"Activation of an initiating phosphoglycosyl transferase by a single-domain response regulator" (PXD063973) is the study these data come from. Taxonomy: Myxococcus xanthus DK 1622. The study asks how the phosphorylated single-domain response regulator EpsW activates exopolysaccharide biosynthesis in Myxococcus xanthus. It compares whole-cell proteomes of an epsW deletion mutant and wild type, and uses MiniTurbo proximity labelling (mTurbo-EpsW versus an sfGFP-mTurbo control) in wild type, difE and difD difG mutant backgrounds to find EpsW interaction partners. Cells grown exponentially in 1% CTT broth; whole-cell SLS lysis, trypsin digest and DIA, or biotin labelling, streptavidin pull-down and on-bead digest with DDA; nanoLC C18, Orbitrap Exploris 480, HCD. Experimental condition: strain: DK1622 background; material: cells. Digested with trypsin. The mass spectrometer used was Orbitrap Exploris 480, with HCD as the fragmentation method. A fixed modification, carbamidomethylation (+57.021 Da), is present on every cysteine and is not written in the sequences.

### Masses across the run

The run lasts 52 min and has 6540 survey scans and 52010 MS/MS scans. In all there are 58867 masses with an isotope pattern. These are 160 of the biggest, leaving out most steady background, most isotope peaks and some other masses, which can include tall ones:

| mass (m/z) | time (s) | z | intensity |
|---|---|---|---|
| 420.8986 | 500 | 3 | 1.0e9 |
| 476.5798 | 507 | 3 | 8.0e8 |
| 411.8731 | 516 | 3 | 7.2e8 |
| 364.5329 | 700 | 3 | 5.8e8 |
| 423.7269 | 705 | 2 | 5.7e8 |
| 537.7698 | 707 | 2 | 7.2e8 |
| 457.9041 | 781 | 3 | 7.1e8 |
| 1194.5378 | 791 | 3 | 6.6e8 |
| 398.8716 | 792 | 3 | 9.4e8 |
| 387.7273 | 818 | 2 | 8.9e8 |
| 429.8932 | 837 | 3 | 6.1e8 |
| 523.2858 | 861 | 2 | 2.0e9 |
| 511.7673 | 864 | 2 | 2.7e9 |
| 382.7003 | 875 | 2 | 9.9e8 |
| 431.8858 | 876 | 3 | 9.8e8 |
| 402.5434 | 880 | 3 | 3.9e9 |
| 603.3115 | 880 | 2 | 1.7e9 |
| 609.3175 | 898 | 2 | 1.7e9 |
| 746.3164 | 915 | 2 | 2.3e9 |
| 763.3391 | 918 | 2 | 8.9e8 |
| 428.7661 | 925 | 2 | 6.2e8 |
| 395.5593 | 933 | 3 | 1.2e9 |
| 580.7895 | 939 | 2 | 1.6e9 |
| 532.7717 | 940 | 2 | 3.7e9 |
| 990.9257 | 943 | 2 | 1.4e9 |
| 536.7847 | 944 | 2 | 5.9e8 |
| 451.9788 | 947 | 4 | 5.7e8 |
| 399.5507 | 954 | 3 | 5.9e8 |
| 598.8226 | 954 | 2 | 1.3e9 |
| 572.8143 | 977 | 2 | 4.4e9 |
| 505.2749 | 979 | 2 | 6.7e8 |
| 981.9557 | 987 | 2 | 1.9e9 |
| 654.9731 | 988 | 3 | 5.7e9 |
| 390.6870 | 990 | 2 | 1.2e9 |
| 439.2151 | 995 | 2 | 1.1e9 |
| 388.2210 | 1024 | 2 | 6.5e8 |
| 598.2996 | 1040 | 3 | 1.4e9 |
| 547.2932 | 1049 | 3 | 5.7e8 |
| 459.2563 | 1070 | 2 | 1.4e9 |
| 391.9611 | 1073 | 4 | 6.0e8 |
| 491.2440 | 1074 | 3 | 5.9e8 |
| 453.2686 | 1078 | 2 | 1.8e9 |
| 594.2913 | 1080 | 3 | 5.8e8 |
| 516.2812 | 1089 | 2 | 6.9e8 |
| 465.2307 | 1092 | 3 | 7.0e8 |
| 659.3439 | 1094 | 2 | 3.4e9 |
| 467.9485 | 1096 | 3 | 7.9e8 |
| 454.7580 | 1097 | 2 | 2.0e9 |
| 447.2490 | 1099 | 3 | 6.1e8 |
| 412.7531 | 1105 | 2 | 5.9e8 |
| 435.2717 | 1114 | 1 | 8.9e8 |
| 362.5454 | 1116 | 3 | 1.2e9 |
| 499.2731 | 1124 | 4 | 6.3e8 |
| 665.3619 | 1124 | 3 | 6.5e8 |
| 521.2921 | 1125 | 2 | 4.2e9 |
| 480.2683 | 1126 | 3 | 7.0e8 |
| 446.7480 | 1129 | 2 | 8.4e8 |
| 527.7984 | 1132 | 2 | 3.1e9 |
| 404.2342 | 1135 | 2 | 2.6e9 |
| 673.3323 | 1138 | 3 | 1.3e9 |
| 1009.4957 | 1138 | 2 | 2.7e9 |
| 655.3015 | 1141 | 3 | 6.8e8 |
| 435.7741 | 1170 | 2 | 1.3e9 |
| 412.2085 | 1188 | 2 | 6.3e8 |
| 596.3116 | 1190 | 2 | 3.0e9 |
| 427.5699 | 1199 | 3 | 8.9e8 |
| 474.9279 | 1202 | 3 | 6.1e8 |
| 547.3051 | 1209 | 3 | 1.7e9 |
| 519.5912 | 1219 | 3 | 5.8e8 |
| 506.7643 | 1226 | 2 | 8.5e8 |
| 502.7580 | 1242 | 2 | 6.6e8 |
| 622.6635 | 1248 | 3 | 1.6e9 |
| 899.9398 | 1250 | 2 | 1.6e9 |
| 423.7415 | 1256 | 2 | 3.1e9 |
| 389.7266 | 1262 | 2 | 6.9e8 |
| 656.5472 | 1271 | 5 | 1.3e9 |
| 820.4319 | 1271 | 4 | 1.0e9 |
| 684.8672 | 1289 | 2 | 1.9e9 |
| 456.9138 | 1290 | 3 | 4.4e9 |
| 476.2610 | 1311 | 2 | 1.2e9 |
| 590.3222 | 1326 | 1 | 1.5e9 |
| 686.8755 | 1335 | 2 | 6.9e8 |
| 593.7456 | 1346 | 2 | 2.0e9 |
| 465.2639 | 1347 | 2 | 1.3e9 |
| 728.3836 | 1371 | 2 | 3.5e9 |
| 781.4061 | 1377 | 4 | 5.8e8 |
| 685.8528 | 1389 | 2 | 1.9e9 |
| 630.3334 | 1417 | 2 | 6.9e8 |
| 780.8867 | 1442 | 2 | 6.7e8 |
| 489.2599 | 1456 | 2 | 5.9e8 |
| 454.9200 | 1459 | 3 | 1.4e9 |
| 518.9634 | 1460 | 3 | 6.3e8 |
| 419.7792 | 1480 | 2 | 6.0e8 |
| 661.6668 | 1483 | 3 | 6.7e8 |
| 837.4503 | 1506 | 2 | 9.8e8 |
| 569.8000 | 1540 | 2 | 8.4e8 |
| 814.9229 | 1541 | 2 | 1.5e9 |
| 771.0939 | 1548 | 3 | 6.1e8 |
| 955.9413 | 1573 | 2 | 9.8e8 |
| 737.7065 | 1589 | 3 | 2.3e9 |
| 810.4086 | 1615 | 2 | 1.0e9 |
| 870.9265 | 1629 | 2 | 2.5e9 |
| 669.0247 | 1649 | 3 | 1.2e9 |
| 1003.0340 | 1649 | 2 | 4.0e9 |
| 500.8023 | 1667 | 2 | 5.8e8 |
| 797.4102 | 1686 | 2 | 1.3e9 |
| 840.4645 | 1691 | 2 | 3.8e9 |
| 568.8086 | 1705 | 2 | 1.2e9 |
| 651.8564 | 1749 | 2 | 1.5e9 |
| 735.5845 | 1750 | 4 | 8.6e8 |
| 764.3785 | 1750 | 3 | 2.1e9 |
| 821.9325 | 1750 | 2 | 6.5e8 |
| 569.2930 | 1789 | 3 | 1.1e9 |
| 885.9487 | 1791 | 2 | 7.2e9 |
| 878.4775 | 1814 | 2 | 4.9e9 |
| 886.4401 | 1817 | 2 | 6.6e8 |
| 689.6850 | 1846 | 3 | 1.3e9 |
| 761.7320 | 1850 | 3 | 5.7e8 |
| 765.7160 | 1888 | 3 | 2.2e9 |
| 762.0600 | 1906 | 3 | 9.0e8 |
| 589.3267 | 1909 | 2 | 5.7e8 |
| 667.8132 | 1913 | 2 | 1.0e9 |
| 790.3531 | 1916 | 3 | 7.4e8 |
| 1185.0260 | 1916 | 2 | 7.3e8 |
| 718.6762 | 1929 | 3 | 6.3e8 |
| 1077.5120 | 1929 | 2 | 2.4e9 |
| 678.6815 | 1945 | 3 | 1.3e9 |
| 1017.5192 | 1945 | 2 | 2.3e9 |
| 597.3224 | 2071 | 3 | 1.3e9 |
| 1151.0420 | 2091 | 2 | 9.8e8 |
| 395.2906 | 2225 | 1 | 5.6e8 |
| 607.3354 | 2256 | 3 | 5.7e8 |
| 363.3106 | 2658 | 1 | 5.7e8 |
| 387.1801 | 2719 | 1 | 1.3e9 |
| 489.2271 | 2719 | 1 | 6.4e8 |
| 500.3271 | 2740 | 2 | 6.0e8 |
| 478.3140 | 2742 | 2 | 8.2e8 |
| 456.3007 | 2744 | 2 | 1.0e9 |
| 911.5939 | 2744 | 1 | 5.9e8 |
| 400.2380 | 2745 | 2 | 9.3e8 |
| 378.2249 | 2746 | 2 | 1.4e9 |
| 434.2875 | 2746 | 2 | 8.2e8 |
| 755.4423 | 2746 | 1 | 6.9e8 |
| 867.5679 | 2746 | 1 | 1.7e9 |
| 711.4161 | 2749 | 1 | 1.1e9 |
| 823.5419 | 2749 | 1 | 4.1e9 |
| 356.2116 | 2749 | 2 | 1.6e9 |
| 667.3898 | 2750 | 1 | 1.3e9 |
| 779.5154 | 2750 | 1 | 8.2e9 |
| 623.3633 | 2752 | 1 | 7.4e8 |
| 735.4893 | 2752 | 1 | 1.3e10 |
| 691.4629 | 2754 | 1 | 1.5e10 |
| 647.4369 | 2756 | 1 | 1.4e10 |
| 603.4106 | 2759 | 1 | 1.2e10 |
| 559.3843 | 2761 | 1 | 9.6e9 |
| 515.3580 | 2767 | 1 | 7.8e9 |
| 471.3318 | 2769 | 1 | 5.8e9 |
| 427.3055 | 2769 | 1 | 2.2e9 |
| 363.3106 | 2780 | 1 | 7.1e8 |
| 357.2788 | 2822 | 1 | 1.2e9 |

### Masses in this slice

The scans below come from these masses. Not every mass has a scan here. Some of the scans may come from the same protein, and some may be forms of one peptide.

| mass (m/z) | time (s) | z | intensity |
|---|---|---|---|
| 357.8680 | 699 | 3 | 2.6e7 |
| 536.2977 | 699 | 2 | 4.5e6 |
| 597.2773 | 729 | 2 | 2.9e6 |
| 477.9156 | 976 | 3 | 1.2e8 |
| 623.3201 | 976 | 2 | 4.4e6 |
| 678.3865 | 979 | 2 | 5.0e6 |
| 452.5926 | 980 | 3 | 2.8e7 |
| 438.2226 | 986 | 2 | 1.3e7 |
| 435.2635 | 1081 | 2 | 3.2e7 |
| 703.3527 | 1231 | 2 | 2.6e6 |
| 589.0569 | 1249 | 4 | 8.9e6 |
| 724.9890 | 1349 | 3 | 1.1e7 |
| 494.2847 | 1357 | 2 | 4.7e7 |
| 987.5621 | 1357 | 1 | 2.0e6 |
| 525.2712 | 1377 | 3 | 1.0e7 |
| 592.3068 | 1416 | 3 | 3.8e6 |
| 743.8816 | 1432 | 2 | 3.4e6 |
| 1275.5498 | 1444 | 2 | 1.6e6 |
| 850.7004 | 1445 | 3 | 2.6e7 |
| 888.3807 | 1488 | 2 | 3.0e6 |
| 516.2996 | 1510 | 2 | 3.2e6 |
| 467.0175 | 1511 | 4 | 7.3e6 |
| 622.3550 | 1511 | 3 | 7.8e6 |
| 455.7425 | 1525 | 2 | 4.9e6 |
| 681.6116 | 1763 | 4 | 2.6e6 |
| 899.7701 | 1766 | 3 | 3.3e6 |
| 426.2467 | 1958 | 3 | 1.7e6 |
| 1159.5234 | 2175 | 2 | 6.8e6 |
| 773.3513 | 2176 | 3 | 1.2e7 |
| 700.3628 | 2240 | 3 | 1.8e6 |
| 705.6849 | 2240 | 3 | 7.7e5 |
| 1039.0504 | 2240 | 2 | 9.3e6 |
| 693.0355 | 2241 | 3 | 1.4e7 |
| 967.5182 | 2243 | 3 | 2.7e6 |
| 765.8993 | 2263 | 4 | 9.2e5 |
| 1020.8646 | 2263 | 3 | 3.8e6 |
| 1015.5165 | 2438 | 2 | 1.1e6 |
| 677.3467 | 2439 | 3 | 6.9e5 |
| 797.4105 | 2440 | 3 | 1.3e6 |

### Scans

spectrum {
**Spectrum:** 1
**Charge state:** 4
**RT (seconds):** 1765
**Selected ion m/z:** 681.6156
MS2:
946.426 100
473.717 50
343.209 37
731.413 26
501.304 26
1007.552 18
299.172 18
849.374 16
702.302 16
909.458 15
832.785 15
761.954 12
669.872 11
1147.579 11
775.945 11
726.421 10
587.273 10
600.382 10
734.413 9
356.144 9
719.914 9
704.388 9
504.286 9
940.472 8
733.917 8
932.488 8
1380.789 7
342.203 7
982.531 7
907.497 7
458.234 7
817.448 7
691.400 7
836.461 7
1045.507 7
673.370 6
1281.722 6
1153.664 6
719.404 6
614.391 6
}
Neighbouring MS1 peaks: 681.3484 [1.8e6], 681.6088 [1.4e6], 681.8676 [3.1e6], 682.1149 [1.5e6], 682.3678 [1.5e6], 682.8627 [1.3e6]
Candidate sequences:
1. VQAVVQELRGEKIDIVPFDEDPAR - 90%
From: Transcription termination/antitermination protein NusA (nusA, Q1DAM8)
Matched peaks: 299.17 [b3] | 342.20 [int. IDI] | 343.21 [y3] | 458.23 [y4] | 473.72 [y8++] | 587.27 [y5] | 702.30 [y6] | 832.79 [y22+++] | 849.37 [y7] | 946.43 [y8] | 1045.51 [y9]

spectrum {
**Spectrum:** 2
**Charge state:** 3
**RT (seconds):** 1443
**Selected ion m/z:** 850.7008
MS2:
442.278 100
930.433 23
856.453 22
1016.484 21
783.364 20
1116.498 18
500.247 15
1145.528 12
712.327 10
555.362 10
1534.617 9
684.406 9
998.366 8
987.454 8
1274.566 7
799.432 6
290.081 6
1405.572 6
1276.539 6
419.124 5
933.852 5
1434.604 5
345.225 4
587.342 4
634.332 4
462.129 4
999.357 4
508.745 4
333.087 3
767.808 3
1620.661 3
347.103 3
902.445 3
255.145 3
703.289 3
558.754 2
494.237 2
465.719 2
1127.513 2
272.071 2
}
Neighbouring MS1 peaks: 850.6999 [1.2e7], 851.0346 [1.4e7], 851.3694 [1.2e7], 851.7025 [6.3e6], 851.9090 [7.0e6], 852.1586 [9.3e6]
Candidate sequences:
1. LRDDPDAFGECEECGDEIPLGR - 99%
From: C4-type zinc finger domain protein, DksA/TraR family (MXAN_5718, Q1D0G7)
Matched peaks: 272.07 [int. EC-H2O] | 290.08 [int. EC] | 333.09 [int. CGD] | 345.23 [y3] | 347.10 [int. GEC] | 419.12 [int. ECE] | 442.28 [y4] | 462.13 [int. ECGD] | 465.72 [b8++] | 500.25 [b4] | 508.75 [y9++] | 555.36 [y5] | 558.75 [b10++] | 684.41 [y6] | 703.29 [b12++] | 712.33 [b6] | 767.81 [b13++] | 783.36 [b7] | 799.43 [y7] | 856.45 [y8] | 930.43 [b8] | 933.85 [b16++] | 987.45 [b9] | 998.37 [b17++] | 1016.48 [y9] | 1116.50 [b10] | 1127.51 [y10-H2O] | 1145.53 [y10] | 1274.57 [y11] | 1276.54 [b11] | 1405.57 [b12] | 1434.60 [y12] | 1534.62 [b13] | 1620.66 [y14]

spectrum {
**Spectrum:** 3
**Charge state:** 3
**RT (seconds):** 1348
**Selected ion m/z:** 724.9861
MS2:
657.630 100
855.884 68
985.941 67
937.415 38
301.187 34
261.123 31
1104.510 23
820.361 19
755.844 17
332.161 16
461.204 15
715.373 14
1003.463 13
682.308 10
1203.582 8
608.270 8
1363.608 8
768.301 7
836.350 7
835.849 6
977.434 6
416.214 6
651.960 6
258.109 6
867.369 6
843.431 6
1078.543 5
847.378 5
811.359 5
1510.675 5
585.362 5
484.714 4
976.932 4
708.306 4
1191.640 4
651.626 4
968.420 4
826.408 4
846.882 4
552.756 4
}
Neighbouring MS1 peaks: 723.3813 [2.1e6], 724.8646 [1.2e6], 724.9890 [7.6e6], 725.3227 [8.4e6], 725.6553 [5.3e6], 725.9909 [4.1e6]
Candidate sequences:
1. AMPYAEFCVTCQGNKDGPK - 99%
From: C4-type zinc finger domain protein, DksA/TraR family (MXAN_5718, Q1D0G7)
Matched peaks: 261.12 [int. PY] | 301.19 [y3] | 332.16 [int. PYA] | 416.21 [y4] | 461.20 [int. PYAE] | 552.76 [y10++] | 608.27 [int. PYAEF] | 657.63 [y17+++] | 682.31 [y12++] | 715.37 [y7] | 755.84 [y13++] | 768.30 [int. PYAEFC] | 811.36 [y14-H2O++] | 820.36 [y14++] | 826.41 [y8-NH3] | 843.43 [y8] | 846.88 [y15-H2O++] | 847.38 [y15-H2O++ 13C] | 855.88 [y15++] | 937.42 [y16++] | 976.93 [y17-H2O++] | 977.43 [y17-NH3++] | 985.94 [y17++] | 1003.46 [y9] | 1104.51 [y10] | 1203.58 [y11] | 1363.61 [y12] | 1510.68 [y13]

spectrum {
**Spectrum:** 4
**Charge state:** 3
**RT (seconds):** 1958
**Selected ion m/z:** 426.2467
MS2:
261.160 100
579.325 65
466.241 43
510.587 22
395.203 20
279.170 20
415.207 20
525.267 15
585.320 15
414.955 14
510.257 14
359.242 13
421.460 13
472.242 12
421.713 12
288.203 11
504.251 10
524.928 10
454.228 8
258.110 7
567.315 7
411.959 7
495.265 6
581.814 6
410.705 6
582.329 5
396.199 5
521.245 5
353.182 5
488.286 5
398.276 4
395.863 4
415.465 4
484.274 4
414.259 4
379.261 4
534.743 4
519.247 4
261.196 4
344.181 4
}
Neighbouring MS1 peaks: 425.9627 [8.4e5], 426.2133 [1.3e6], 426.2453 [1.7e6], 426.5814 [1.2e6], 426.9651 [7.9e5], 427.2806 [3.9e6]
Candidate sequences:
1. TIEQLILAGYR - 99%
From: Transcription termination/antitermination protein NusA (nusA, Q1DAM8)
Matched peaks: 344.18 [b3] | 395.20 [y3] | 454.23 [b4-H2O] | 466.24 [y4] | 472.24 [b4] | 484.27 [int. IEQL] | 567.32 [b5-H2O] | 579.33 [y5] | 585.32 [b5]

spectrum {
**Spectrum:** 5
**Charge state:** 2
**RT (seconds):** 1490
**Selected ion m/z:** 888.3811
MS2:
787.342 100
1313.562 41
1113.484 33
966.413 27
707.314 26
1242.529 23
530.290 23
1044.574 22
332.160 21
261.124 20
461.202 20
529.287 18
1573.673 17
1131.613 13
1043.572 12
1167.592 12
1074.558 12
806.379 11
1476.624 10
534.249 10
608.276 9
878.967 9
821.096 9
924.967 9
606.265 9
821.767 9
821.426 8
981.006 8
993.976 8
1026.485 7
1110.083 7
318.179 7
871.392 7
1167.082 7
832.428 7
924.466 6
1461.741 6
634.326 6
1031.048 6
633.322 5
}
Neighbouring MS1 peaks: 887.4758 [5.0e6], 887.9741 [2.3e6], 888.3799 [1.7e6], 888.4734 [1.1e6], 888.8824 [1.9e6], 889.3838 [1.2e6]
Compared with scan 3, this peptide measures about 397.19 Da lighter. Moved by the same mass: scan 3's y7 to 318.18 (y3 here), y9 to 606.27 (y5 here), y10 to 707.31 (y6 here), y11 to 806.38 (y7 here), y12 to 966.41 (y8 here).
Candidate sequences:
1. AMPYAEFCVTCQGNK - 99%
From: C4-type zinc finger domain protein, DksA/TraR family (MXAN_5718, Q1D0G7)
Matched peaks: 261.12 [int. PY] | 318.18 [y3] | 332.16 [int. PYA] | 461.20 [int. PYAE] | 606.27 [y5] | 608.28 [int. PYAEF] | 707.31 [y6] | 787.34 [y13++] | 806.38 [y7] | 966.41 [y8] | 1113.48 [y9] | 1242.53 [y10] | 1313.56 [y11] | 1476.62 [y12] | 1573.67 [y13]

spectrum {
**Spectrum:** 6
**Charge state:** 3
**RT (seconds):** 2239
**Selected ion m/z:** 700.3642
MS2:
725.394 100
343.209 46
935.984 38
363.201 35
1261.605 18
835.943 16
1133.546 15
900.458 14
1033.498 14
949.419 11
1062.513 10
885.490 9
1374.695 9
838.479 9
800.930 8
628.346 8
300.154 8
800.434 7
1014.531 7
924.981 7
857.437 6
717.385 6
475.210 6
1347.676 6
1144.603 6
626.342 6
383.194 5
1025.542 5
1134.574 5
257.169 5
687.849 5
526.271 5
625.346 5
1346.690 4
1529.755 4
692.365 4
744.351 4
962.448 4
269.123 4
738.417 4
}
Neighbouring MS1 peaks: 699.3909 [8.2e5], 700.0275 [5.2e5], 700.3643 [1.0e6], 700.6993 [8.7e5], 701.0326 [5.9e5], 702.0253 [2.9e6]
Candidate sequences:
1. DIAEANAELLAQLPGIDPAR plus a sodium ion in place of a proton (+21.982 Da), site not determined - 90%
From: Transcription termination/antitermination protein NusA (nusA, Q1DAM8)
Matched peaks: 300.15 [b3] | 343.21 [y3] | 363.20 [y7++] | 383.19 [int. PGID] | 628.35 [y6] | 725.39 [y7] | 800.43 [y15++] | 800.93 [y15++ 13C] | 835.94 [y16++] | 838.48 [y8] | 900.46 [y17++] | 935.98 [y18++] | 949.42 [b9] | 1062.51 [b10] | 1133.55 [b11] | 1261.61 [b12] | 1346.69 [a13] | 1374.70 [b13]

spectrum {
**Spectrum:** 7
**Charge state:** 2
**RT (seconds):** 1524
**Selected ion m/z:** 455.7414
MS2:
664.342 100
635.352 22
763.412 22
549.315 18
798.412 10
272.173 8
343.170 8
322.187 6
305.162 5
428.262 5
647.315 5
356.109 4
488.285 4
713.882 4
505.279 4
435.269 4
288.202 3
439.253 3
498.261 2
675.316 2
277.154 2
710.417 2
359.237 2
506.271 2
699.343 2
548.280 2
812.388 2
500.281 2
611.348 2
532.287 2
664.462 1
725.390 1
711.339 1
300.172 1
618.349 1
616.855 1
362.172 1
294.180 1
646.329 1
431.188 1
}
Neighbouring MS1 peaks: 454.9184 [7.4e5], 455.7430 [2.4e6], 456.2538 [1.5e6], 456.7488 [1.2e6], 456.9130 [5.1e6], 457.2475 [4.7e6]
Candidate sequences: no peptide assigned

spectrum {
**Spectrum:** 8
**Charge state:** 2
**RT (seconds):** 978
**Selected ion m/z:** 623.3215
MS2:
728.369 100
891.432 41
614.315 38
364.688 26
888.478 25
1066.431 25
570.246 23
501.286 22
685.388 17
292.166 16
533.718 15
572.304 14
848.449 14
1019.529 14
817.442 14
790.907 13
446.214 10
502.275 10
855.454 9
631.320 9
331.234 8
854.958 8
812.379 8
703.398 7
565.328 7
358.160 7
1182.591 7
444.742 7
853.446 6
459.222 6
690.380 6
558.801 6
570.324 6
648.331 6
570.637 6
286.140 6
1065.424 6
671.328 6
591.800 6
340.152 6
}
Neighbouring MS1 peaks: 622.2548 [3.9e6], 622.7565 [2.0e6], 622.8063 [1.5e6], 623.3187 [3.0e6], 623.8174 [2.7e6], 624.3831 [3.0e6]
Candidate sequences:
1. EDIANEKDLAK - 99%
From: Transcription termination/antitermination protein NusA (nusA, Q1DAM8)
Matched peaks: 331.23 [y3] | 340.15 [b3-H2O] | 358.16 [b3] | 444.74 [y8++] | 501.29 [y9++] | 558.80 [y10++] | 614.32 [precursor-H2O++] | 685.39 [y6-H2O] | 703.40 [y6] | 817.44 [y7] | 888.48 [y8]

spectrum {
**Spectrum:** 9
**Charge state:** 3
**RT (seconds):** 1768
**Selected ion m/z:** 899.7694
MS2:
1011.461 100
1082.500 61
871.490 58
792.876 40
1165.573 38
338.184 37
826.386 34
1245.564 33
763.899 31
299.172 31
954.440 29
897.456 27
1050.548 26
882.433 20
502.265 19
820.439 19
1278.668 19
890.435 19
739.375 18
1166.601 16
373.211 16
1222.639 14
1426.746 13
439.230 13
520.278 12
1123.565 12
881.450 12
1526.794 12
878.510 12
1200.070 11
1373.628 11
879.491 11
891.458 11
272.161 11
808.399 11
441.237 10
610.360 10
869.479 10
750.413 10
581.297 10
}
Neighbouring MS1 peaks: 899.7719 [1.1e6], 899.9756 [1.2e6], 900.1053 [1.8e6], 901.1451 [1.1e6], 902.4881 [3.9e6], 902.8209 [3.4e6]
Candidate sequences:
1. AQVPTLEGTPEVTQYAGGASNWTYR isolated at M+1 - 98%
From: Phosphotransferase enzyme family protein (MXAN_5897, Q1CZY9)
Matched peaks: 299.17 [b3] | 338.18 [y2] | 439.23 [y3] | 441.24 [int. PTLE] | 610.36 [b6] | 826.39 [y6] | 869.48 [a9] | 897.46 [b9] | 954.44 [y8] | 1011.46 [y9] | 1082.50 [y10] | 1123.57 [b11] | 1222.64 [b12] | 1245.56 [y11] | 1373.63 [y12]

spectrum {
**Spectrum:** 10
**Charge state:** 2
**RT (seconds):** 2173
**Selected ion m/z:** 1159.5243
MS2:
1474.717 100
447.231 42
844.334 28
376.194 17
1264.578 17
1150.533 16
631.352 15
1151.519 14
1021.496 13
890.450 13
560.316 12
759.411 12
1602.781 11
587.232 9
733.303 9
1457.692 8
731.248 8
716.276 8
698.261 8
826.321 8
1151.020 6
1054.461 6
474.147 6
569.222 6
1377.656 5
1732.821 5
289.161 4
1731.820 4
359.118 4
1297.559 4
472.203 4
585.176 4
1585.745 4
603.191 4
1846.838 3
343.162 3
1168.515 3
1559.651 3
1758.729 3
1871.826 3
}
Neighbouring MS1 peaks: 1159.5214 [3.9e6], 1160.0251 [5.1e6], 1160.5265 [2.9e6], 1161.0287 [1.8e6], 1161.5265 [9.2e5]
Candidate sequences:
1. IGGDEDEQPLNEMMQAIASNR - 99%
From: C4-type zinc finger domain protein, DksA/TraR family (MXAN_5718, Q1D0G7)
Matched peaks: 289.16 [y2] | 343.16 [b4] | 359.12 [int. GGDE] | 376.19 [y3] | 447.23 [y4] | 472.20 [b5] | 560.32 [y5] | 569.22 [b6-H2O] | 587.23 [b6] | 631.35 [y6] | 698.26 [b7-H2O] | 716.28 [b7] | 759.41 [y7] | 826.32 [b8-H2O] | 844.33 [b8] | 890.45 [y8] | 1021.50 [y9] | 1054.46 [b10] | 1150.53 [y10] | 1151.02 [precursor-NH3++] | 1151.52 [precursor-NH3++ 13C] | 1168.52 [b11] | 1264.58 [y11] | 1297.56 [b12] | 1377.66 [y12] | 1457.69 [y13-NH3] | 1474.72 [y13] | 1559.65 [b14] | 1585.75 [y14-NH3] | 1602.78 [y14] | 1731.82 [y15] | 1732.82 [y15 13C] | 1758.73 [b16] | 1846.84 [y16] | 1871.83 [b17]

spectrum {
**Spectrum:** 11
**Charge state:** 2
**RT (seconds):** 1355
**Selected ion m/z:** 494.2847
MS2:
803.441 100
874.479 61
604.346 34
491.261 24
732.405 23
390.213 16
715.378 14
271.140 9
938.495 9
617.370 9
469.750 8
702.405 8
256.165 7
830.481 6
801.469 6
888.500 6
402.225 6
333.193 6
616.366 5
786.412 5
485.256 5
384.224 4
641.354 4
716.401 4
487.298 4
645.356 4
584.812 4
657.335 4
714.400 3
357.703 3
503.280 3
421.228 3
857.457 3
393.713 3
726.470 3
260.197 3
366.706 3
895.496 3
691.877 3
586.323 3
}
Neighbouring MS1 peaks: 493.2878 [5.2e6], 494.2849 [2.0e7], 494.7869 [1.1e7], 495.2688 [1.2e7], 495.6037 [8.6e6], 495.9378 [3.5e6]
Candidate sequences:
1. LAAQLTGWK - 99%
From: Transcription termination/antitermination protein NusA (nusA, Q1DAM8)
Matched peaks: 256.17 [b3] | 271.14 [int. AAQ] | 333.19 [y2] | 357.70 [y6-H2O++] | 366.71 [y6++] | 384.22 [b4] | 390.21 [y3] | 393.71 [y7-NH3++] | 402.23 [y7++] | 491.26 [y4] | 604.35 [y5] | 714.40 [y6-H2O] | 715.38 [y6-NH3] | 732.41 [y6] | 786.41 [y7-NH3] | 803.44 [y7] | 857.46 [y8-NH3] | 874.48 [y8]

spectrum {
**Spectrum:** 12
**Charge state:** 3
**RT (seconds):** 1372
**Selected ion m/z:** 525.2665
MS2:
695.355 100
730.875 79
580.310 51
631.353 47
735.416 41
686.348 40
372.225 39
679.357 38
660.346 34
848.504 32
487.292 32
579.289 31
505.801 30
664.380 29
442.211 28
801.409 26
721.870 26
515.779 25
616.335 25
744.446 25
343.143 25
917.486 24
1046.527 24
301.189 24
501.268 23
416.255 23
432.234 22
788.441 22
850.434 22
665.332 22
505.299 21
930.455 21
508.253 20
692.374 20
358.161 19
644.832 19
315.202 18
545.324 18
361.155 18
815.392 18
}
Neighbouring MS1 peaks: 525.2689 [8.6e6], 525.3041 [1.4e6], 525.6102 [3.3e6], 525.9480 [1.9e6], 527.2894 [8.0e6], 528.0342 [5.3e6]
Candidate sequences:
1. GAMTVALEGGAEATKAP - 90%
From: Transcription termination/antitermination protein NusA (nusA, Q1DAM8)
Matched peaks: 315.20 [y3] | 343.14 [b4-H2O] | 361.16 [b4] | 416.26 [y4] | 442.21 [b5-H2O] | 487.29 [y5] | 616.34 [y6] | 801.41 [y9] | 930.46 [y10]
Likely co-fragmented peptide: LATELEEKDIAWR, 3+, precursor 525.28. Ions: 432.23 [y3] | 545.32 [y4] | 660.35 [y5] | 788.44 [y6] | 917.49 [y7] | 1046.53 [y8]

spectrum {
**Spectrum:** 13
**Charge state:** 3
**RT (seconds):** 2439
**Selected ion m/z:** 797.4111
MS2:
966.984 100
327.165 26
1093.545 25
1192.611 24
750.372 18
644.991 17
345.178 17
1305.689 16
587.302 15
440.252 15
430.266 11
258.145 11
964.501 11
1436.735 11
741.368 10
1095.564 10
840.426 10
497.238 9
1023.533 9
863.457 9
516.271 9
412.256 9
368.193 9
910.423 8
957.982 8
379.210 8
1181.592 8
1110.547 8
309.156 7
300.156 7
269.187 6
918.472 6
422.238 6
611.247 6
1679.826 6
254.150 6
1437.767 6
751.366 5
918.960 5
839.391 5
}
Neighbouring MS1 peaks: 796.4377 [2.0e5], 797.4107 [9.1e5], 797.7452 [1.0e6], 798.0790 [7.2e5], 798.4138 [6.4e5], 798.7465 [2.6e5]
Candidate sequences:
1. SLGSLPGVNEMLVETLYAHGFR - 99%
From: Transcription termination/antitermination protein NusA (nusA, Q1DAM8)
Matched peaks: 254.15 [int. PGV] | 258.15 [b3] | 327.17 [b4-H2O] | 345.18 [b4] | 368.19 [int. PGVN] | 379.21 [y3] | 440.25 [b5-H2O] | 497.24 [int. PGVNE] | 516.27 [y4] | 587.30 [y5] | 750.37 [y6] | 840.43 [y14++] | 863.46 [y7] | 918.47 [y16++] | 957.98 [y17-H2O++] | 964.50 [y8] | 966.98 [y17++] | 1023.53 [y18++] | 1093.55 [y9] | 1095.56 [y20++] | 1181.59 [b12-NH3] | 1192.61 [y10] | 1305.69 [y11] | 1436.74 [y12] | 1679.83 [y14]

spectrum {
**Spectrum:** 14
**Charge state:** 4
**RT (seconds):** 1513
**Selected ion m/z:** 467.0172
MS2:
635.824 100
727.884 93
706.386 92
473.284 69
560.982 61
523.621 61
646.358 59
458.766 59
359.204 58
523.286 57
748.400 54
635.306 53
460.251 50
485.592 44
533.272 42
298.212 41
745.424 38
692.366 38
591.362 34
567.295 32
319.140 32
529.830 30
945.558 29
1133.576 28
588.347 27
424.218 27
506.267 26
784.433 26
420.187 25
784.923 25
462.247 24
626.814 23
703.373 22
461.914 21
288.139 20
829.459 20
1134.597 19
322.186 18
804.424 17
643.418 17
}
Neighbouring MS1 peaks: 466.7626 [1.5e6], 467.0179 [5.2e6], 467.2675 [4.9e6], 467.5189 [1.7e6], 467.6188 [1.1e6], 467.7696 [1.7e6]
Candidate sequences:
1. ALLLALHSELTDKTPSR - 99%
From: C4-type zinc finger domain protein, DksA/TraR family (MXAN_5718, Q1D0G7)
Matched peaks: 298.21 [b3] | 322.19 [int. ALH] | 359.20 [y3] | 424.22 [y11+++] | 460.25 [y4] | 461.91 [y12+++] | 462.25 [y12+++ 13C] | 485.59 [y13+++] | 523.29 [y14+++] | 523.62 [y14+++ 13C] | 560.98 [y15+++] | 567.30 [y10++] | 588.35 [y5] | 626.81 [y11-H2O++] | 635.82 [y11++] | 692.37 [y12++] | 703.37 [y6] | 727.88 [y13++] | 745.42 [b14-NH3++] | 784.43 [y14++] | 804.42 [y7] | 1133.58 [y10]

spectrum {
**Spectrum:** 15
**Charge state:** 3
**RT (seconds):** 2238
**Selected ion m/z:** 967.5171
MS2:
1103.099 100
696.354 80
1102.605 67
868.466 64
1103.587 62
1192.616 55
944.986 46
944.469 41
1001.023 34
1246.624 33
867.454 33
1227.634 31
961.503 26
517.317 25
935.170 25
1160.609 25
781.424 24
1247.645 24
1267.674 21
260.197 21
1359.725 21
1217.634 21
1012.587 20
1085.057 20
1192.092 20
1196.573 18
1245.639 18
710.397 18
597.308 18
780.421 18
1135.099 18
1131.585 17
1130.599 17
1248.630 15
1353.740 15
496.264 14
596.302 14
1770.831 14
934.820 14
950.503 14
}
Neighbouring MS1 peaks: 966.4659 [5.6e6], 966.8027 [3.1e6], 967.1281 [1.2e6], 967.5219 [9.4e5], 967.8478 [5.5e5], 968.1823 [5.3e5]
Candidate sequences:
1. PPTATIDPAGAVRPGEELDLPAVDAWLK isolated at M+1 - 85%
From: Phosphotransferase enzyme family protein (MXAN_5897, Q1CZY9)
Matched peaks: 260.20 [y2] | 517.32 [y4] | 696.35 [b7] | 944.47 [b19++] | 961.50 [precursor-NH3+++] | 1001.02 [b20++] | 1012.59 [y9] | 1085.06 [b22++] | 1102.61 [y21++] | 1103.10 [y21++ 13C] | 1192.09 [b24++] | 1227.63 [b25++]

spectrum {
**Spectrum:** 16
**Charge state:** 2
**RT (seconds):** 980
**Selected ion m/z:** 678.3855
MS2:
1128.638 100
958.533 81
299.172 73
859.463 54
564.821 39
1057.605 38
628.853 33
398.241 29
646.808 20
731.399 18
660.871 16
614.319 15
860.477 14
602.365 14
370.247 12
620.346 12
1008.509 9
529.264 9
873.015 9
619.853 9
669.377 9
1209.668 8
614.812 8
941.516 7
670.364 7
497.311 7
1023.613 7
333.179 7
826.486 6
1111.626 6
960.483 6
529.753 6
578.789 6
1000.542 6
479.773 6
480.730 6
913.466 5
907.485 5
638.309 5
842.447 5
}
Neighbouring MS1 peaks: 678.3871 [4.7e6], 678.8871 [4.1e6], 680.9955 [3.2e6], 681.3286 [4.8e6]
Candidate sequences:
1. VQAVVQELRGEK - 99%
From: Transcription termination/antitermination protein NusA (nusA, Q1DAM8)
Matched peaks: 299.17 [b3] | 333.18 [y3] | 370.25 [a4] | 398.24 [b4] | 479.77 [y8++] | 497.31 [b5] | 564.82 [y10++] | 602.37 [y5] | 619.85 [y11-H2O++] | 620.35 [y11-NH3++] | 628.85 [y11++] | 669.38 [precursor-H2O++] | 731.40 [y6] | 842.45 [y7-NH3] | 859.46 [y7] | 941.52 [y8-NH3] | 958.53 [y8] | 1023.61 [b9] | 1057.61 [y9] | 1111.63 [y10-NH3] | 1128.64 [y10] | 1209.67 [b11]

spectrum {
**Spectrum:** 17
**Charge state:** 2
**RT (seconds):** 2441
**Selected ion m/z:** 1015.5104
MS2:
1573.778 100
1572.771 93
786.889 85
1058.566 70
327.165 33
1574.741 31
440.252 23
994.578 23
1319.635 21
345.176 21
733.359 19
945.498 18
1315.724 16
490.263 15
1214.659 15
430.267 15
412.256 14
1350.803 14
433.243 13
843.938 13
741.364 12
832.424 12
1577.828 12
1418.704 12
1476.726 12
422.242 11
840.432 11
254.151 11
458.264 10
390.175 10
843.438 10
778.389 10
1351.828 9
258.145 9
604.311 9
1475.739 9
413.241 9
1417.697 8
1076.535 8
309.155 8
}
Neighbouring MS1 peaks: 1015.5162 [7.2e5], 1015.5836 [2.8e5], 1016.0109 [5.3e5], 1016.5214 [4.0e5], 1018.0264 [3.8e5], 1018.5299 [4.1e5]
Relative to scan 13, the neutral mass is about 360.21 Da lighter. Recurring here: that scan's b3 and b4. Shifted by that mass: that scan's y6 to 390.18 (y3 here), y10 to 832.42 (y7 here), y11 to 945.50 (y8 here), y12 to 1076.54 (y9 here), y14 to 1319.64 (y11 here).
Candidate sequences:
1. SLGSLPGVNEMLVETLYAH - 90%
From: Transcription termination/antitermination protein NusA (nusA, Q1DAM8)
Matched peaks: 254.15 [int. PGV] | 258.15 [b3] | 327.17 [b4-H2O] | 345.18 [b4] | 390.18 [y3] | 430.27 [a5] | 440.25 [b5-H2O] | 458.26 [b5] | 604.31 [y5] | 733.36 [y6] | 778.39 [y14-NH3++] | 786.89 [y14++] | 832.42 [y7] | 843.44 [y15++] | 843.94 [y15++ 13C] | 945.50 [y8] | 1076.54 [y9] | 1319.64 [y11] | 1418.70 [y12] | 1475.74 [y13] | 1572.77 [y14] | 1573.78 [y14 13C]

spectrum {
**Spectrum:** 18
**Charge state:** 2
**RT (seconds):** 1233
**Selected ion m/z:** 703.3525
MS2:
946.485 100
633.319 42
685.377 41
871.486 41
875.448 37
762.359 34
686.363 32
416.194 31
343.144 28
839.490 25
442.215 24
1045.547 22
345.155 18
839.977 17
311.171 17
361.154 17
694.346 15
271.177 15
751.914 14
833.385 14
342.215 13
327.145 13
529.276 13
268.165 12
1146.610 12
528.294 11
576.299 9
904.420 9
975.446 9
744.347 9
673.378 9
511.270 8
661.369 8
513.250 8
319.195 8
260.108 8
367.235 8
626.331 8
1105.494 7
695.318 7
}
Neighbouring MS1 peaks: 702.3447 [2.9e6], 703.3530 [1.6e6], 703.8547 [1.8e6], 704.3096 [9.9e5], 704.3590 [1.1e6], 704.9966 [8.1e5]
Against scan 12, this peptide measures about 168.09 Da lighter. Shared peaks include scan 12's b4. Shifted by that mass: scan 12's y9 to 633.32 (y7 here), y10 to 762.36 (y8 here).
Candidate sequences:
1. GAMTVALEGGAEATK - 99%
From: Transcription termination/antitermination protein NusA (nusA, Q1DAM8)
Matched peaks: 260.11 [b3] | 319.20 [y3] | 343.14 [b4-H2O] | 361.15 [b4] | 442.22 [b5-H2O] | 513.25 [b6-H2O] | 576.30 [y6] | 626.33 [b7-H2O] | 633.32 [y7] | 694.35 [precursor-H2O++] | 744.35 [y8-H2O] | 762.36 [y8] | 875.45 [y9] | 946.49 [y10] | 1045.55 [y11] | 1146.61 [y12]

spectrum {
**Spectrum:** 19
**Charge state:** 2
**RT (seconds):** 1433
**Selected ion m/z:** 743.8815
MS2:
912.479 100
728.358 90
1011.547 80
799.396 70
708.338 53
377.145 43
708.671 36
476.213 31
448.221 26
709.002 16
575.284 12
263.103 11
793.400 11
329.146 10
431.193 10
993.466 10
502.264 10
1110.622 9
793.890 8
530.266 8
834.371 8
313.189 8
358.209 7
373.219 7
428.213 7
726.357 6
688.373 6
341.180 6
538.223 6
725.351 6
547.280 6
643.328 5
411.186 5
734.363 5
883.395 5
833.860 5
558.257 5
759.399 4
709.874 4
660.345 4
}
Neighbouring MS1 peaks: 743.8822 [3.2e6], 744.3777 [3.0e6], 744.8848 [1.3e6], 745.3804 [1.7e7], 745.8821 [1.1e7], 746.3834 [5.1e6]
Candidate sequences:
1. FDNVVLAPEEPTR - 99%
From: Phosphotransferase enzyme family protein (MXAN_5897, Q1CZY9)
Matched peaks: 263.10 [b2] | 313.19 [int. NVV] | 329.15 [int. DNV] | 373.22 [y3] | 377.15 [b3] | 428.21 [int. DNVV] | 448.22 [a4] | 476.21 [b4] | 502.26 [y4] | 558.26 [b5-NH3] | 575.28 [b5] | 688.37 [b6] | 728.36 [y6] | 759.40 [b7] | 799.40 [y7] | 912.48 [y8] | 1011.55 [y9] | 1110.62 [y10]

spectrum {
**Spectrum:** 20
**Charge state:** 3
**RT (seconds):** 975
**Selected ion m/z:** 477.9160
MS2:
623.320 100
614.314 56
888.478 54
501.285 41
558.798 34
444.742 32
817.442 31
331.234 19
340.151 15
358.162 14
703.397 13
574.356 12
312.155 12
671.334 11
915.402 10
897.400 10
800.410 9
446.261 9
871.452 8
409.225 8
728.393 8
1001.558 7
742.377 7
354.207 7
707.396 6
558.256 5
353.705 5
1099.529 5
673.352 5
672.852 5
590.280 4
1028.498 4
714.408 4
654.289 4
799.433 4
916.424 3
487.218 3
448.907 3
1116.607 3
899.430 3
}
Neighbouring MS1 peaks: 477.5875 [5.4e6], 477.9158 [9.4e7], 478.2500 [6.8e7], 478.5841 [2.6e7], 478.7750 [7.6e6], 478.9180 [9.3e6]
Compared with scan 8, the neutral mass is about 186.10 Da heavier. The two peak together, so the shorter may have broken off the longer in the ion source. Shared peaks include scan 8's y3, y6, y7, y8, y8++, y9++ and y10++.
Candidate sequences:
1. SVEDIANEKDLAK - 99%
From: Transcription termination/antitermination protein NusA (nusA, Q1DAM8)
Matched peaks: 331.23 [y3] | 340.15 [int. EDI-H2O] | 358.16 [int. EDI] | 409.23 [y7++] | 444.74 [y8++] | 446.26 [y4] | 448.91 [y12+++] | 487.22 [int. NEKD] | 501.29 [y9++] | 558.80 [y10++] | 574.36 [y5] | 614.31 [y11-H2O++] | 623.32 [y11++] | 672.85 [y12++] | 673.35 [y12++ 13C] | 703.40 [y6] | 799.43 [y7-H2O] | 800.41 [y7-NH3] | 817.44 [y7] | 871.45 [y8-NH3] | 888.48 [y8] | 1001.56 [y9]

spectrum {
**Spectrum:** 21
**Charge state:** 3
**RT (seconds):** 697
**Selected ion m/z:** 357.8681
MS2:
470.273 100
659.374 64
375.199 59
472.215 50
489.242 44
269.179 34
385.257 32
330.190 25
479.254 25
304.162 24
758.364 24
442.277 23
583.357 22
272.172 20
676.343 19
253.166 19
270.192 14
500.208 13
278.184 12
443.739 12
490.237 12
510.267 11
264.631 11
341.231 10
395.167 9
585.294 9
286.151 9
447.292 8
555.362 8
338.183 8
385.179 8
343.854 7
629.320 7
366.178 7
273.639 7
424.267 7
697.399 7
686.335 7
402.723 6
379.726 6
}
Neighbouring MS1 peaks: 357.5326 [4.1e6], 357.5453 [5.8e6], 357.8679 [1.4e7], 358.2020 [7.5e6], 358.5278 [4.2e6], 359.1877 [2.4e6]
Candidate sequences:
1. LRAELNAER - 99%
From: Transcription termination/antitermination protein NusA (nusA, Q1DAM8)
Matched peaks: 253.17 [b2-NH3] | 270.19 [b2] | 286.15 [y2-H2O] | 304.16 [y2] | 341.23 [b3] | 375.20 [y3] | 442.28 [a4] | 470.27 [b4] | 472.22 [y4-NH3] | 489.24 [y4] | 555.36 [a5] | 583.36 [b5] | 585.29 [y5-NH3] | 697.40 [b6]

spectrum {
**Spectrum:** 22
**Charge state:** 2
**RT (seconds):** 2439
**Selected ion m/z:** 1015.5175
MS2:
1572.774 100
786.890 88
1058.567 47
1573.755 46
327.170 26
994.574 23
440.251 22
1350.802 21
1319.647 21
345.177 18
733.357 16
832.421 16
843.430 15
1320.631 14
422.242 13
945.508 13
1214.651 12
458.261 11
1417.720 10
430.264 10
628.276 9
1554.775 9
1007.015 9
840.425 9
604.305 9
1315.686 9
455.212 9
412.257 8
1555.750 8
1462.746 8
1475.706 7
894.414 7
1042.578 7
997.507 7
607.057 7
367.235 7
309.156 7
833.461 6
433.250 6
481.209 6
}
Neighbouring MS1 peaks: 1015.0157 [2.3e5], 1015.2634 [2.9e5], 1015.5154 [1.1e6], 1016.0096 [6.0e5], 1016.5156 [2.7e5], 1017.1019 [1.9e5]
The same precursor as scan 17 and at about the same time. Shared peaks include that scan's y6, y7, y8, y11, y13, y14, y14++ and y15++.
Candidate sequences:
1. SLGSLPGVNEMLVETLYAH - 90%
From: Transcription termination/antitermination protein NusA (nusA, Q1DAM8)
Matched peaks: 327.17 [b4-H2O] | 345.18 [b4] | 367.24 [int. LPGV] | 430.26 [a5] | 440.25 [b5-H2O] | 458.26 [b5] | 604.31 [y5] | 628.28 [int. PGVNEM] | 733.36 [y6] | 786.89 [y14++] | 832.42 [y7] | 843.43 [y15++] | 945.51 [y8] | 1007.02 [precursor-NH3++] | 1319.65 [y11] | 1475.71 [y13] | 1554.78 [y14-H2O] | 1555.75 [y14-NH3] | 1572.77 [y14]

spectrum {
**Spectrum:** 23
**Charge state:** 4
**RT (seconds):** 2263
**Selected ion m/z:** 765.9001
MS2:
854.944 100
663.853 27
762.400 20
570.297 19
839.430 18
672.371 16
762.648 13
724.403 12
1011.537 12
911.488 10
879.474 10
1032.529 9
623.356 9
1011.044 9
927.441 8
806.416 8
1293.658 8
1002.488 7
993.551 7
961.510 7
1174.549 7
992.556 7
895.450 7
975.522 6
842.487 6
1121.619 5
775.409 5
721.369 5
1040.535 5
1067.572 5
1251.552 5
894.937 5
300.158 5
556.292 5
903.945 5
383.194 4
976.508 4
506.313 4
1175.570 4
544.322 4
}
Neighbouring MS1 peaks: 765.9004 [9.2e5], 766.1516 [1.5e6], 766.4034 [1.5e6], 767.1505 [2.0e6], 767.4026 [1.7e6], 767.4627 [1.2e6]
Candidate sequences:
1. DIAEANAELLAQLPGIDPARIPSMQEAAR - 90%
From: Transcription termination/antitermination protein NusA (nusA, Q1DAM8)
Matched peaks: 300.16 [b3] | 383.19 [int. PGID] | 556.29 [y5-H2O] | 570.30 [y16+++] | 663.85 [y12++] | 721.37 [y13++] | 806.42 [y15++] | 854.94 [y16++] | 911.49 [y17++] | 927.44 [b9] | 975.52 [y18++] | 1002.49 [y9] | 1011.04 [y19++] | 1011.54 [y19++ 13C] | 1040.54 [b10] | 1067.57 [y20++]
Likely co-fragmented peptide: AILAHPEFIEGDYDTSFLTR, 3+, precursor 765.71. Ions: 506.31 [b5] | 623.36 [y5] | 724.40 [y6] | 839.43 [y7] | 879.47 [b8] | 992.56 [b9] | 1293.66 [b12]

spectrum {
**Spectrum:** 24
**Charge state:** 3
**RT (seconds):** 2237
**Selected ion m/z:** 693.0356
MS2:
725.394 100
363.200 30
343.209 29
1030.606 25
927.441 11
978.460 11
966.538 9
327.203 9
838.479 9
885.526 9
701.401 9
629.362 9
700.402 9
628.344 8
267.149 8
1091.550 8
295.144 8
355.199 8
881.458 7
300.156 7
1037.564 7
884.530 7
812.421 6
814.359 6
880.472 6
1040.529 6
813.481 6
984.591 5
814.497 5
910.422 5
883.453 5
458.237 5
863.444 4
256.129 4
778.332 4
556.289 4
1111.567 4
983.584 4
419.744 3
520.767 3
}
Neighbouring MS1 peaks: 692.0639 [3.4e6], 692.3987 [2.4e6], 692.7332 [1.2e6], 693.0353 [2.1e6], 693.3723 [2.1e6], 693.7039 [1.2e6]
Against scan 6, the neutral mass is about 21.99 Da lighter. Shared peaks include that scan's b3, y3, y6, y7, y7++ and y8. Moved by the same mass: scan 6's b9 to 927.44, b10 to 1040.53, b11 to 1111.57.
Candidate sequences:
1. DIAEANAELLAQLPGIDPAR - 99%
From: Transcription termination/antitermination protein NusA (nusA, Q1DAM8)
Matched peaks: 300.16 [b3] | 343.21 [y3] | 363.20 [y7++] | 419.74 [y8++] | 458.24 [y4] | 628.34 [y6] | 725.39 [y7] | 814.36 [b8] | 838.48 [y8] | 880.47 [y17-H2O++] | 910.42 [b9-NH3] | 927.44 [b9] | 966.54 [y9] | 1040.53 [b10] | 1111.57 [b11]
Likely co-fragmented peptide: EAKPPPPYPLVAIAASLGGPK, 3+, precursor 691.73. Ions: 629.36 [y7] | 700.40 [y8] | 813.48 [y9] | 983.58 [y11]

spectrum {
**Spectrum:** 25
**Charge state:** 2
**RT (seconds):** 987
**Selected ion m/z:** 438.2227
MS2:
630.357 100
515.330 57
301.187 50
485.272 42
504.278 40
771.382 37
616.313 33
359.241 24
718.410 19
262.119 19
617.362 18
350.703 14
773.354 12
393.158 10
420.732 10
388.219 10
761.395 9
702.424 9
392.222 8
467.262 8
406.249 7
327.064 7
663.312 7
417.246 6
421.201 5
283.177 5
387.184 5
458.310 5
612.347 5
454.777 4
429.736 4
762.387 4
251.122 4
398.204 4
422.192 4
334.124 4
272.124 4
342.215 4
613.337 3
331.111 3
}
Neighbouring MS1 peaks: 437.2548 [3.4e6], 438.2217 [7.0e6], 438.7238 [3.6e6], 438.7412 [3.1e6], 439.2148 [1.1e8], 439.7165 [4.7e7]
Candidate sequences:
1. NMDGVLAR - 99%
From: C4-type zinc finger domain protein, DksA/TraR family (MXAN_5718, Q1D0G7)
Matched peaks: 272.12 [int. DGV] | 342.22 [y3-NH3] | 359.24 [y3] | 458.31 [y4] | 515.33 [y5] | 612.35 [y6-H2O] | 613.34 [y6-NH3] | 630.36 [y6] | 761.40 [y7]
Likely co-fragmented peptide: NFMPSPGK, 2+, precursor 439.22. Ions: 262.12 [b2] | 301.19 [y3] | 388.22 [y4] | 393.16 [b3] | 485.27 [y5] | 616.31 [y6]

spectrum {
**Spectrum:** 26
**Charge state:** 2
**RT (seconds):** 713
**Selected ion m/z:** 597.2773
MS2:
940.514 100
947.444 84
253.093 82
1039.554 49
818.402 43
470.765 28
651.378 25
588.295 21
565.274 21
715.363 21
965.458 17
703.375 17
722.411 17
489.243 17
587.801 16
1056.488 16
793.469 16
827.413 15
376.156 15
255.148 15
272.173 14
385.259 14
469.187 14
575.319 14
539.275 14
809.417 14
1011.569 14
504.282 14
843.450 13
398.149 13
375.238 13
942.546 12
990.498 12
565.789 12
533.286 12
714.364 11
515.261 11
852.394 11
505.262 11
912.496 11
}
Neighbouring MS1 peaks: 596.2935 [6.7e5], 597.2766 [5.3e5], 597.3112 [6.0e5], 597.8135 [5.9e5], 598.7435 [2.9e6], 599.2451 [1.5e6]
Candidate sequences:
1. M(+15.99)VEDQAELSR - 99%
From: Transcription termination/antitermination protein NusA (nusA, Q1DAM8)
Matched peaks: 375.24 [y3] | 376.16 [b3] | 504.28 [y4] | 575.32 [y5] | 703.38 [y6] | 818.40 [y7] | 947.44 [y8]

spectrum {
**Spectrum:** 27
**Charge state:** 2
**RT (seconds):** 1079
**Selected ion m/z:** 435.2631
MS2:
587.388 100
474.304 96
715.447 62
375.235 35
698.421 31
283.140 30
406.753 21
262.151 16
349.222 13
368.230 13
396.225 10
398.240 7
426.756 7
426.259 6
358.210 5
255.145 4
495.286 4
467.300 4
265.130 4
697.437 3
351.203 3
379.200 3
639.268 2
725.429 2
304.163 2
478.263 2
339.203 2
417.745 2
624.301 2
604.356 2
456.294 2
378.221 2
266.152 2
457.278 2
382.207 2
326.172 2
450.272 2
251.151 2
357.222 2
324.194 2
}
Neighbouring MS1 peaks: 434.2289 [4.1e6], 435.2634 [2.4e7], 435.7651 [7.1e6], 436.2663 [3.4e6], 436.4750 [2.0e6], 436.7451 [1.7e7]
Candidate sequences:
1. GPQIVLSR - 99%
From: Transcription termination/antitermination protein NusA (nusA, Q1DAM8)
Matched peaks: 255.15 [a3] | 262.15 [y2] | 265.13 [b3-H2O] | 283.14 [b3] | 339.20 [int. PQI] | 349.22 [y6-H2O++] | 357.22 [y3-H2O] | 358.21 [y3-NH3] | 368.23 [a4] | 375.24 [y3] | 379.20 [b4-NH3] | 396.23 [b4] | 398.24 [y7-NH3++] | 406.75 [y7++] | 426.26 [precursor-H2O++] | 456.29 [y4-H2O] | 457.28 [y4-NH3] | 474.30 [y4] | 478.26 [b5-NH3] | 587.39 [y5] | 697.44 [y6-H2O] | 698.42 [y6-NH3] | 715.45 [y6]

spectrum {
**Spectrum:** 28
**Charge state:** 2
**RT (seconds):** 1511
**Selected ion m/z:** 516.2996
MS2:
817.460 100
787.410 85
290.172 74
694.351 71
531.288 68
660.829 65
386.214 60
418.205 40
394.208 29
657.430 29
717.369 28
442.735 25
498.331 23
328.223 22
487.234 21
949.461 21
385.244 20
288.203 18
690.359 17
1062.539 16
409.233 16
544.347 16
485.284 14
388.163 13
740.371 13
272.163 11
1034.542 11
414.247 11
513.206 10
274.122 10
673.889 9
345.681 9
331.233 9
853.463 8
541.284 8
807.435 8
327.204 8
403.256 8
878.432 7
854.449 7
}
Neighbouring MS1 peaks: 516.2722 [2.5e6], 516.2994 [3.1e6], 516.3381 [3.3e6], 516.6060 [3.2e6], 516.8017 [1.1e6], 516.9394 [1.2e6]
Candidate sequences:
1. TLCLNVIAK - 85%
From: Phosphotransferase enzyme family protein (MXAN_5897, Q1CZY9)
Matched peaks: 331.23 [y3] | 409.23 [y7++] | 544.35 [y5] | 657.43 [y6] | 817.46 [y7]

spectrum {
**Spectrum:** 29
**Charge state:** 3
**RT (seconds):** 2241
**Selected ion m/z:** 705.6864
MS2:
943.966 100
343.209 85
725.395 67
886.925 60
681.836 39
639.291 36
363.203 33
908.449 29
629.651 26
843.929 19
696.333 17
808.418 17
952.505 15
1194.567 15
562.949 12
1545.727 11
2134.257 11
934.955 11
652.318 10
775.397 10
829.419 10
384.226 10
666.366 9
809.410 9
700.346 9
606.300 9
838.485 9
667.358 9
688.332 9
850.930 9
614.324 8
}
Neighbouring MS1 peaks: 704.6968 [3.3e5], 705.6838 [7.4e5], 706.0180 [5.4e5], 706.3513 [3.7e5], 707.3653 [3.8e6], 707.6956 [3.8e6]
Candidate sequences:
1. DIAEANAELLAQLPGIDPAR with a potassium ion in place of a proton (+37.956 Da); the site is not settled - 40%
From: Transcription termination/antitermination protein NusA (nusA, Q1DAM8), if the peptide is right
Matched peaks: 343.21 [y3] | 363.20 [y7++] | 629.65 [y18+++] | 725.40 [y7] | 808.42 [y15++] | 838.49 [y8] | 843.93 [y16++] | 908.45 [y17++] | 934.96 [y18-H2O++] | 943.97 [y18++]

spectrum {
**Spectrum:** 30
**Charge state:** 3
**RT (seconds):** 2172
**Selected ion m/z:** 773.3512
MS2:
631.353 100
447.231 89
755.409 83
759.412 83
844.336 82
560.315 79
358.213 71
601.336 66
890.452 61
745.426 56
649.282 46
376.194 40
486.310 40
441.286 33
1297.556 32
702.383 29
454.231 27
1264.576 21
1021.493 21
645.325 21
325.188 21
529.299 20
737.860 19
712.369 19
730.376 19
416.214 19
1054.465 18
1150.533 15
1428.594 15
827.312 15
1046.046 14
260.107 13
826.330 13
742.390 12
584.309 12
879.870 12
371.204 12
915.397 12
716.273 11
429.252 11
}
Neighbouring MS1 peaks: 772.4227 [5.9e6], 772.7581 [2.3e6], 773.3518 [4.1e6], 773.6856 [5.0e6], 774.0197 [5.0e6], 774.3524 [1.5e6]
Same neutral mass as scan 10, in a different charge state and at about the same time. Shared peaks include that scan's y4, y5, y6, y7, y8, y9, y10 and y11.
Candidate sequences:
1. IGGDEDEQPLNEMMQAIASNR - 99%
From: C4-type zinc finger domain protein, DksA/TraR family (MXAN_5718, Q1D0G7)
Matched peaks: 260.11 [int. MQ] | 325.19 [int. PLN] | 371.20 [y7-H2O++] | 376.19 [y3] | 447.23 [y4] | 454.23 [int. PLNE] | 560.32 [y5] | 631.35 [y6] | 716.27 [b7] | 737.86 [y13++] | 742.39 [y7-NH3] | 759.41 [y7] | 827.31 [b8-NH3] | 844.34 [b8] | 890.45 [y8] | 1021.49 [y9] | 1054.47 [b10] | 1150.53 [y10] | 1264.58 [y11] | 1297.56 [b12] | 1428.59 [b13]

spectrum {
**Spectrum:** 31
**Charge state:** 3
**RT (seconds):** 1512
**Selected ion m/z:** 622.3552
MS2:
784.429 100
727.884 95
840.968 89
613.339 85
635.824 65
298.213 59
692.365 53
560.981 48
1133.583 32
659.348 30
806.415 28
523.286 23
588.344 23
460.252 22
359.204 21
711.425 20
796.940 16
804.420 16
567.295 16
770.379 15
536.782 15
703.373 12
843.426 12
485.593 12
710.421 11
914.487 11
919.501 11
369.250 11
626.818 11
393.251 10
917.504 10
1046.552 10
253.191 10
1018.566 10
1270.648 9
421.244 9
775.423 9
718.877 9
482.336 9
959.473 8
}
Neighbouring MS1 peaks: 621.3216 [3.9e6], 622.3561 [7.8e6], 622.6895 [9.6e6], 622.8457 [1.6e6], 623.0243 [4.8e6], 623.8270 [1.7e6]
The same neutral mass as scan 14, in a different charge state and at about the same time. Shared peaks include that scan's y10, y10++, y11++, y12++, y13++, y14++, y14+++ and y15+++.
Candidate sequences:
1. ALLLALHSELTDKTPSR - 99%
From: C4-type zinc finger domain protein, DksA/TraR family (MXAN_5718, Q1D0G7)
Matched peaks: 298.21 [b3] | 359.20 [y3] | 460.25 [y4] | 482.34 [b5] | 523.29 [y14+++] | 560.98 [y15+++] | 567.30 [y10++] | 588.34 [y5] | 626.82 [y11-H2O++] | 635.82 [y11++] | 692.37 [y12++] | 703.37 [y6] | 718.88 [y13-H2O++] | 727.88 [y13++] | 775.42 [y14-H2O++] | 784.43 [y14++] | 804.42 [y7] | 840.97 [y15++] | 917.50 [y8] | 1046.55 [y9] | 1133.58 [y10] | 1270.65 [y11]

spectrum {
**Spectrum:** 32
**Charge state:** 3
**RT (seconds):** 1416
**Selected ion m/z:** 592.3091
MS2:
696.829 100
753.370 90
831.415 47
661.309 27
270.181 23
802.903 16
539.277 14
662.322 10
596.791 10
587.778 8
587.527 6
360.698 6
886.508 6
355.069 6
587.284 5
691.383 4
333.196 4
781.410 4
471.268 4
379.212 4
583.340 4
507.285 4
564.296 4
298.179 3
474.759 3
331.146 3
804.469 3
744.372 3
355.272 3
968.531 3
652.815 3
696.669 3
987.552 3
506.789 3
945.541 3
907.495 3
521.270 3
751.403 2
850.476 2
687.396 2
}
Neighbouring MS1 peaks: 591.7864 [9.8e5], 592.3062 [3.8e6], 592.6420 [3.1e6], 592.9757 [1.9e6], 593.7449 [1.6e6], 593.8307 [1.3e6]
Candidate sequences:
1. LGVIAEDELDRGQGFR - 99%
From: Thioester reductase (TE) domain-containing protein (MXAN_3020, Q1D7Z4)
Matched peaks: 270.18 [b3] | 360.70 [y6++] | 379.21 [y3] | 474.76 [y8++] | 539.28 [y9++] | 564.30 [y5] | 583.34 [b6] | 587.78 [y10-H2O++] | 596.79 [y10++] | 661.31 [y11++] | 696.83 [y12++] | 744.37 [y13-H2O++] | 753.37 [y13++] | 802.90 [y14++] | 831.42 [y15++]

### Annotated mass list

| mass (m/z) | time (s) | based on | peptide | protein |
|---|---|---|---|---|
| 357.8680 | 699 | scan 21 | LRAELNAER | nusA |
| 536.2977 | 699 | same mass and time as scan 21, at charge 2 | LRAELNAER | nusA |
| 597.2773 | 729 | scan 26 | M(+15.99)VEDQAELSR | nusA |
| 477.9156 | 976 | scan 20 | SVEDIANEKDLAK | nusA |
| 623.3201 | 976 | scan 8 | EDIANEKDLAK | nusA |
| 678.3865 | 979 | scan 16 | VQAVVQELRGEK | nusA |
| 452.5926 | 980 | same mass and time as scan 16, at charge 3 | VQAVVQELRGEK | nusA |
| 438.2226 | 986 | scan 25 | NMDGVLAR | C4-type zinc finger domain protein, DksA/TraR family (Q1D0G7) |
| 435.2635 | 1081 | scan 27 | GPQIVLSR | nusA |
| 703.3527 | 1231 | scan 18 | GAMTVALEGGAEATK | nusA |
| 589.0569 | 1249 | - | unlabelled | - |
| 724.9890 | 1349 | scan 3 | AMPYAEFCVTCQGNKDGPK | C4-type zinc finger domain protein, DksA/TraR family (Q1D0G7) |
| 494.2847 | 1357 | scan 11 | LAAQLTGWK | nusA |
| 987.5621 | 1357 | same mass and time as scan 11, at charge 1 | LAAQLTGWK | nusA |
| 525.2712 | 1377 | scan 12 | GAMTVALEGGAEATKAP | nusA |
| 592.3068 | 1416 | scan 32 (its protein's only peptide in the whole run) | LGVIAEDELDRGQGFR | Thioester reductase (TE) domain-containing protein (Q1D7Z4) (rests on one peptide) |
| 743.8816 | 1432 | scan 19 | FDNVVLAPEEPTR | Phosphotransferase enzyme family protein (Q1CZY9) |
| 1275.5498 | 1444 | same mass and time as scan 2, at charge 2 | LRDDPDAFGECEECGDEIPLGR | C4-type zinc finger domain protein, DksA/TraR family (Q1D0G7) |
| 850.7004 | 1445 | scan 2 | LRDDPDAFGECEECGDEIPLGR | C4-type zinc finger domain protein, DksA/TraR family (Q1D0G7) |
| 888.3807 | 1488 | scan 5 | AMPYAEFCVTCQGNK | C4-type zinc finger domain protein, DksA/TraR family (Q1D0G7) |
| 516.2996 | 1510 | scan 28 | TLCLNVIAK | Phosphotransferase enzyme family protein (Q1CZY9) |
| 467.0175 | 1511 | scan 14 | ALLLALHSELTDKTPSR | C4-type zinc finger domain protein, DksA/TraR family (Q1D0G7) |
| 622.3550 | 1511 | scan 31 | ALLLALHSELTDKTPSR | C4-type zinc finger domain protein, DksA/TraR family (Q1D0G7) |
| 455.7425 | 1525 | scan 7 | unlabelled | - |
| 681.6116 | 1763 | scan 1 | VQAVVQELRGEKIDIVPFDEDPAR | nusA |
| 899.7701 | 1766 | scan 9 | AQVPTLEGTPEVTQYAGGASNWTYR isolated at M+1 | Phosphotransferase enzyme family protein (Q1CZY9) |
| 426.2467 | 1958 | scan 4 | TIEQLILAGYR | nusA |
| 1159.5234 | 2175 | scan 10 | IGGDEDEQPLNEMMQAIASNR | C4-type zinc finger domain protein, DksA/TraR family (Q1D0G7) |
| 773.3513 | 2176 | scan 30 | IGGDEDEQPLNEMMQAIASNR | C4-type zinc finger domain protein, DksA/TraR family (Q1D0G7) |
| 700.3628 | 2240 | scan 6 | DIAEANAELLAQLPGIDPAR + a sodium ion in place of a proton (+21.982 Da) (site open) | nusA |
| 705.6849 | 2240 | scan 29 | DIAEANAELLAQLPGIDPAR, carrying a potassium ion in place of a proton (+37.956 Da) at an undetermined site (only a guess) | nusA, if the peptide is right |
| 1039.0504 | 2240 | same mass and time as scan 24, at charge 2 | DIAEANAELLAQLPGIDPAR | nusA |
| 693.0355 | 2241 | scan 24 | DIAEANAELLAQLPGIDPAR | nusA |
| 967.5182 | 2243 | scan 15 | PPTATIDPAGAVRPGEELDLPAVDAWLK isolated at M+1 | Phosphotransferase enzyme family protein (Q1CZY9) |
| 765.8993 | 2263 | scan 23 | DIAEANAELLAQLPGIDPARIPSMQEAAR | nusA |
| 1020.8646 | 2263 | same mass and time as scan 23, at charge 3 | DIAEANAELLAQLPGIDPARIPSMQEAAR | nusA |
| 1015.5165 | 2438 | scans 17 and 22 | SLGSLPGVNEMLVETLYAH | nusA |
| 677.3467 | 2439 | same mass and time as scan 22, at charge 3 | SLGSLPGVNEMLVETLYAH | nusA |
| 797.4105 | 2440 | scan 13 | SLGSLPGVNEMLVETLYAHGFR | nusA |

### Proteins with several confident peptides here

- Scans 1, 4, 6, 8, 11, 12, 13, 16, 17, 18, 20, 21, 22, 23, 24, 26 and 27: 15 peptides of Transcription termination/antitermination protein NusA (nusA, Q1DAM8). These scans cover residues 226-233, 293-316, 361-369, 388-409, 413-441, 444-453, 489-512 and 541-566 of its 566 residues. Scan 29 may belong here too.
- Scans 2, 3, 5, 10, 14, 25, 30 and 31: 6 peptides of C4-type zinc finger domain protein, DksA/TraR family (MXAN_5718, Q1D0G7). These scans cover residues 11-27, 38-58, 61-68, 76-97 and 100-118 of its 130 residues.
- Scans 9, 15, 19 and 28: 4 peptides of Phosphotransferase enzyme family protein (MXAN_5897, Q1CZY9). These scans cover residues 2-54, 141-149 and 221-233 of its 357 residues.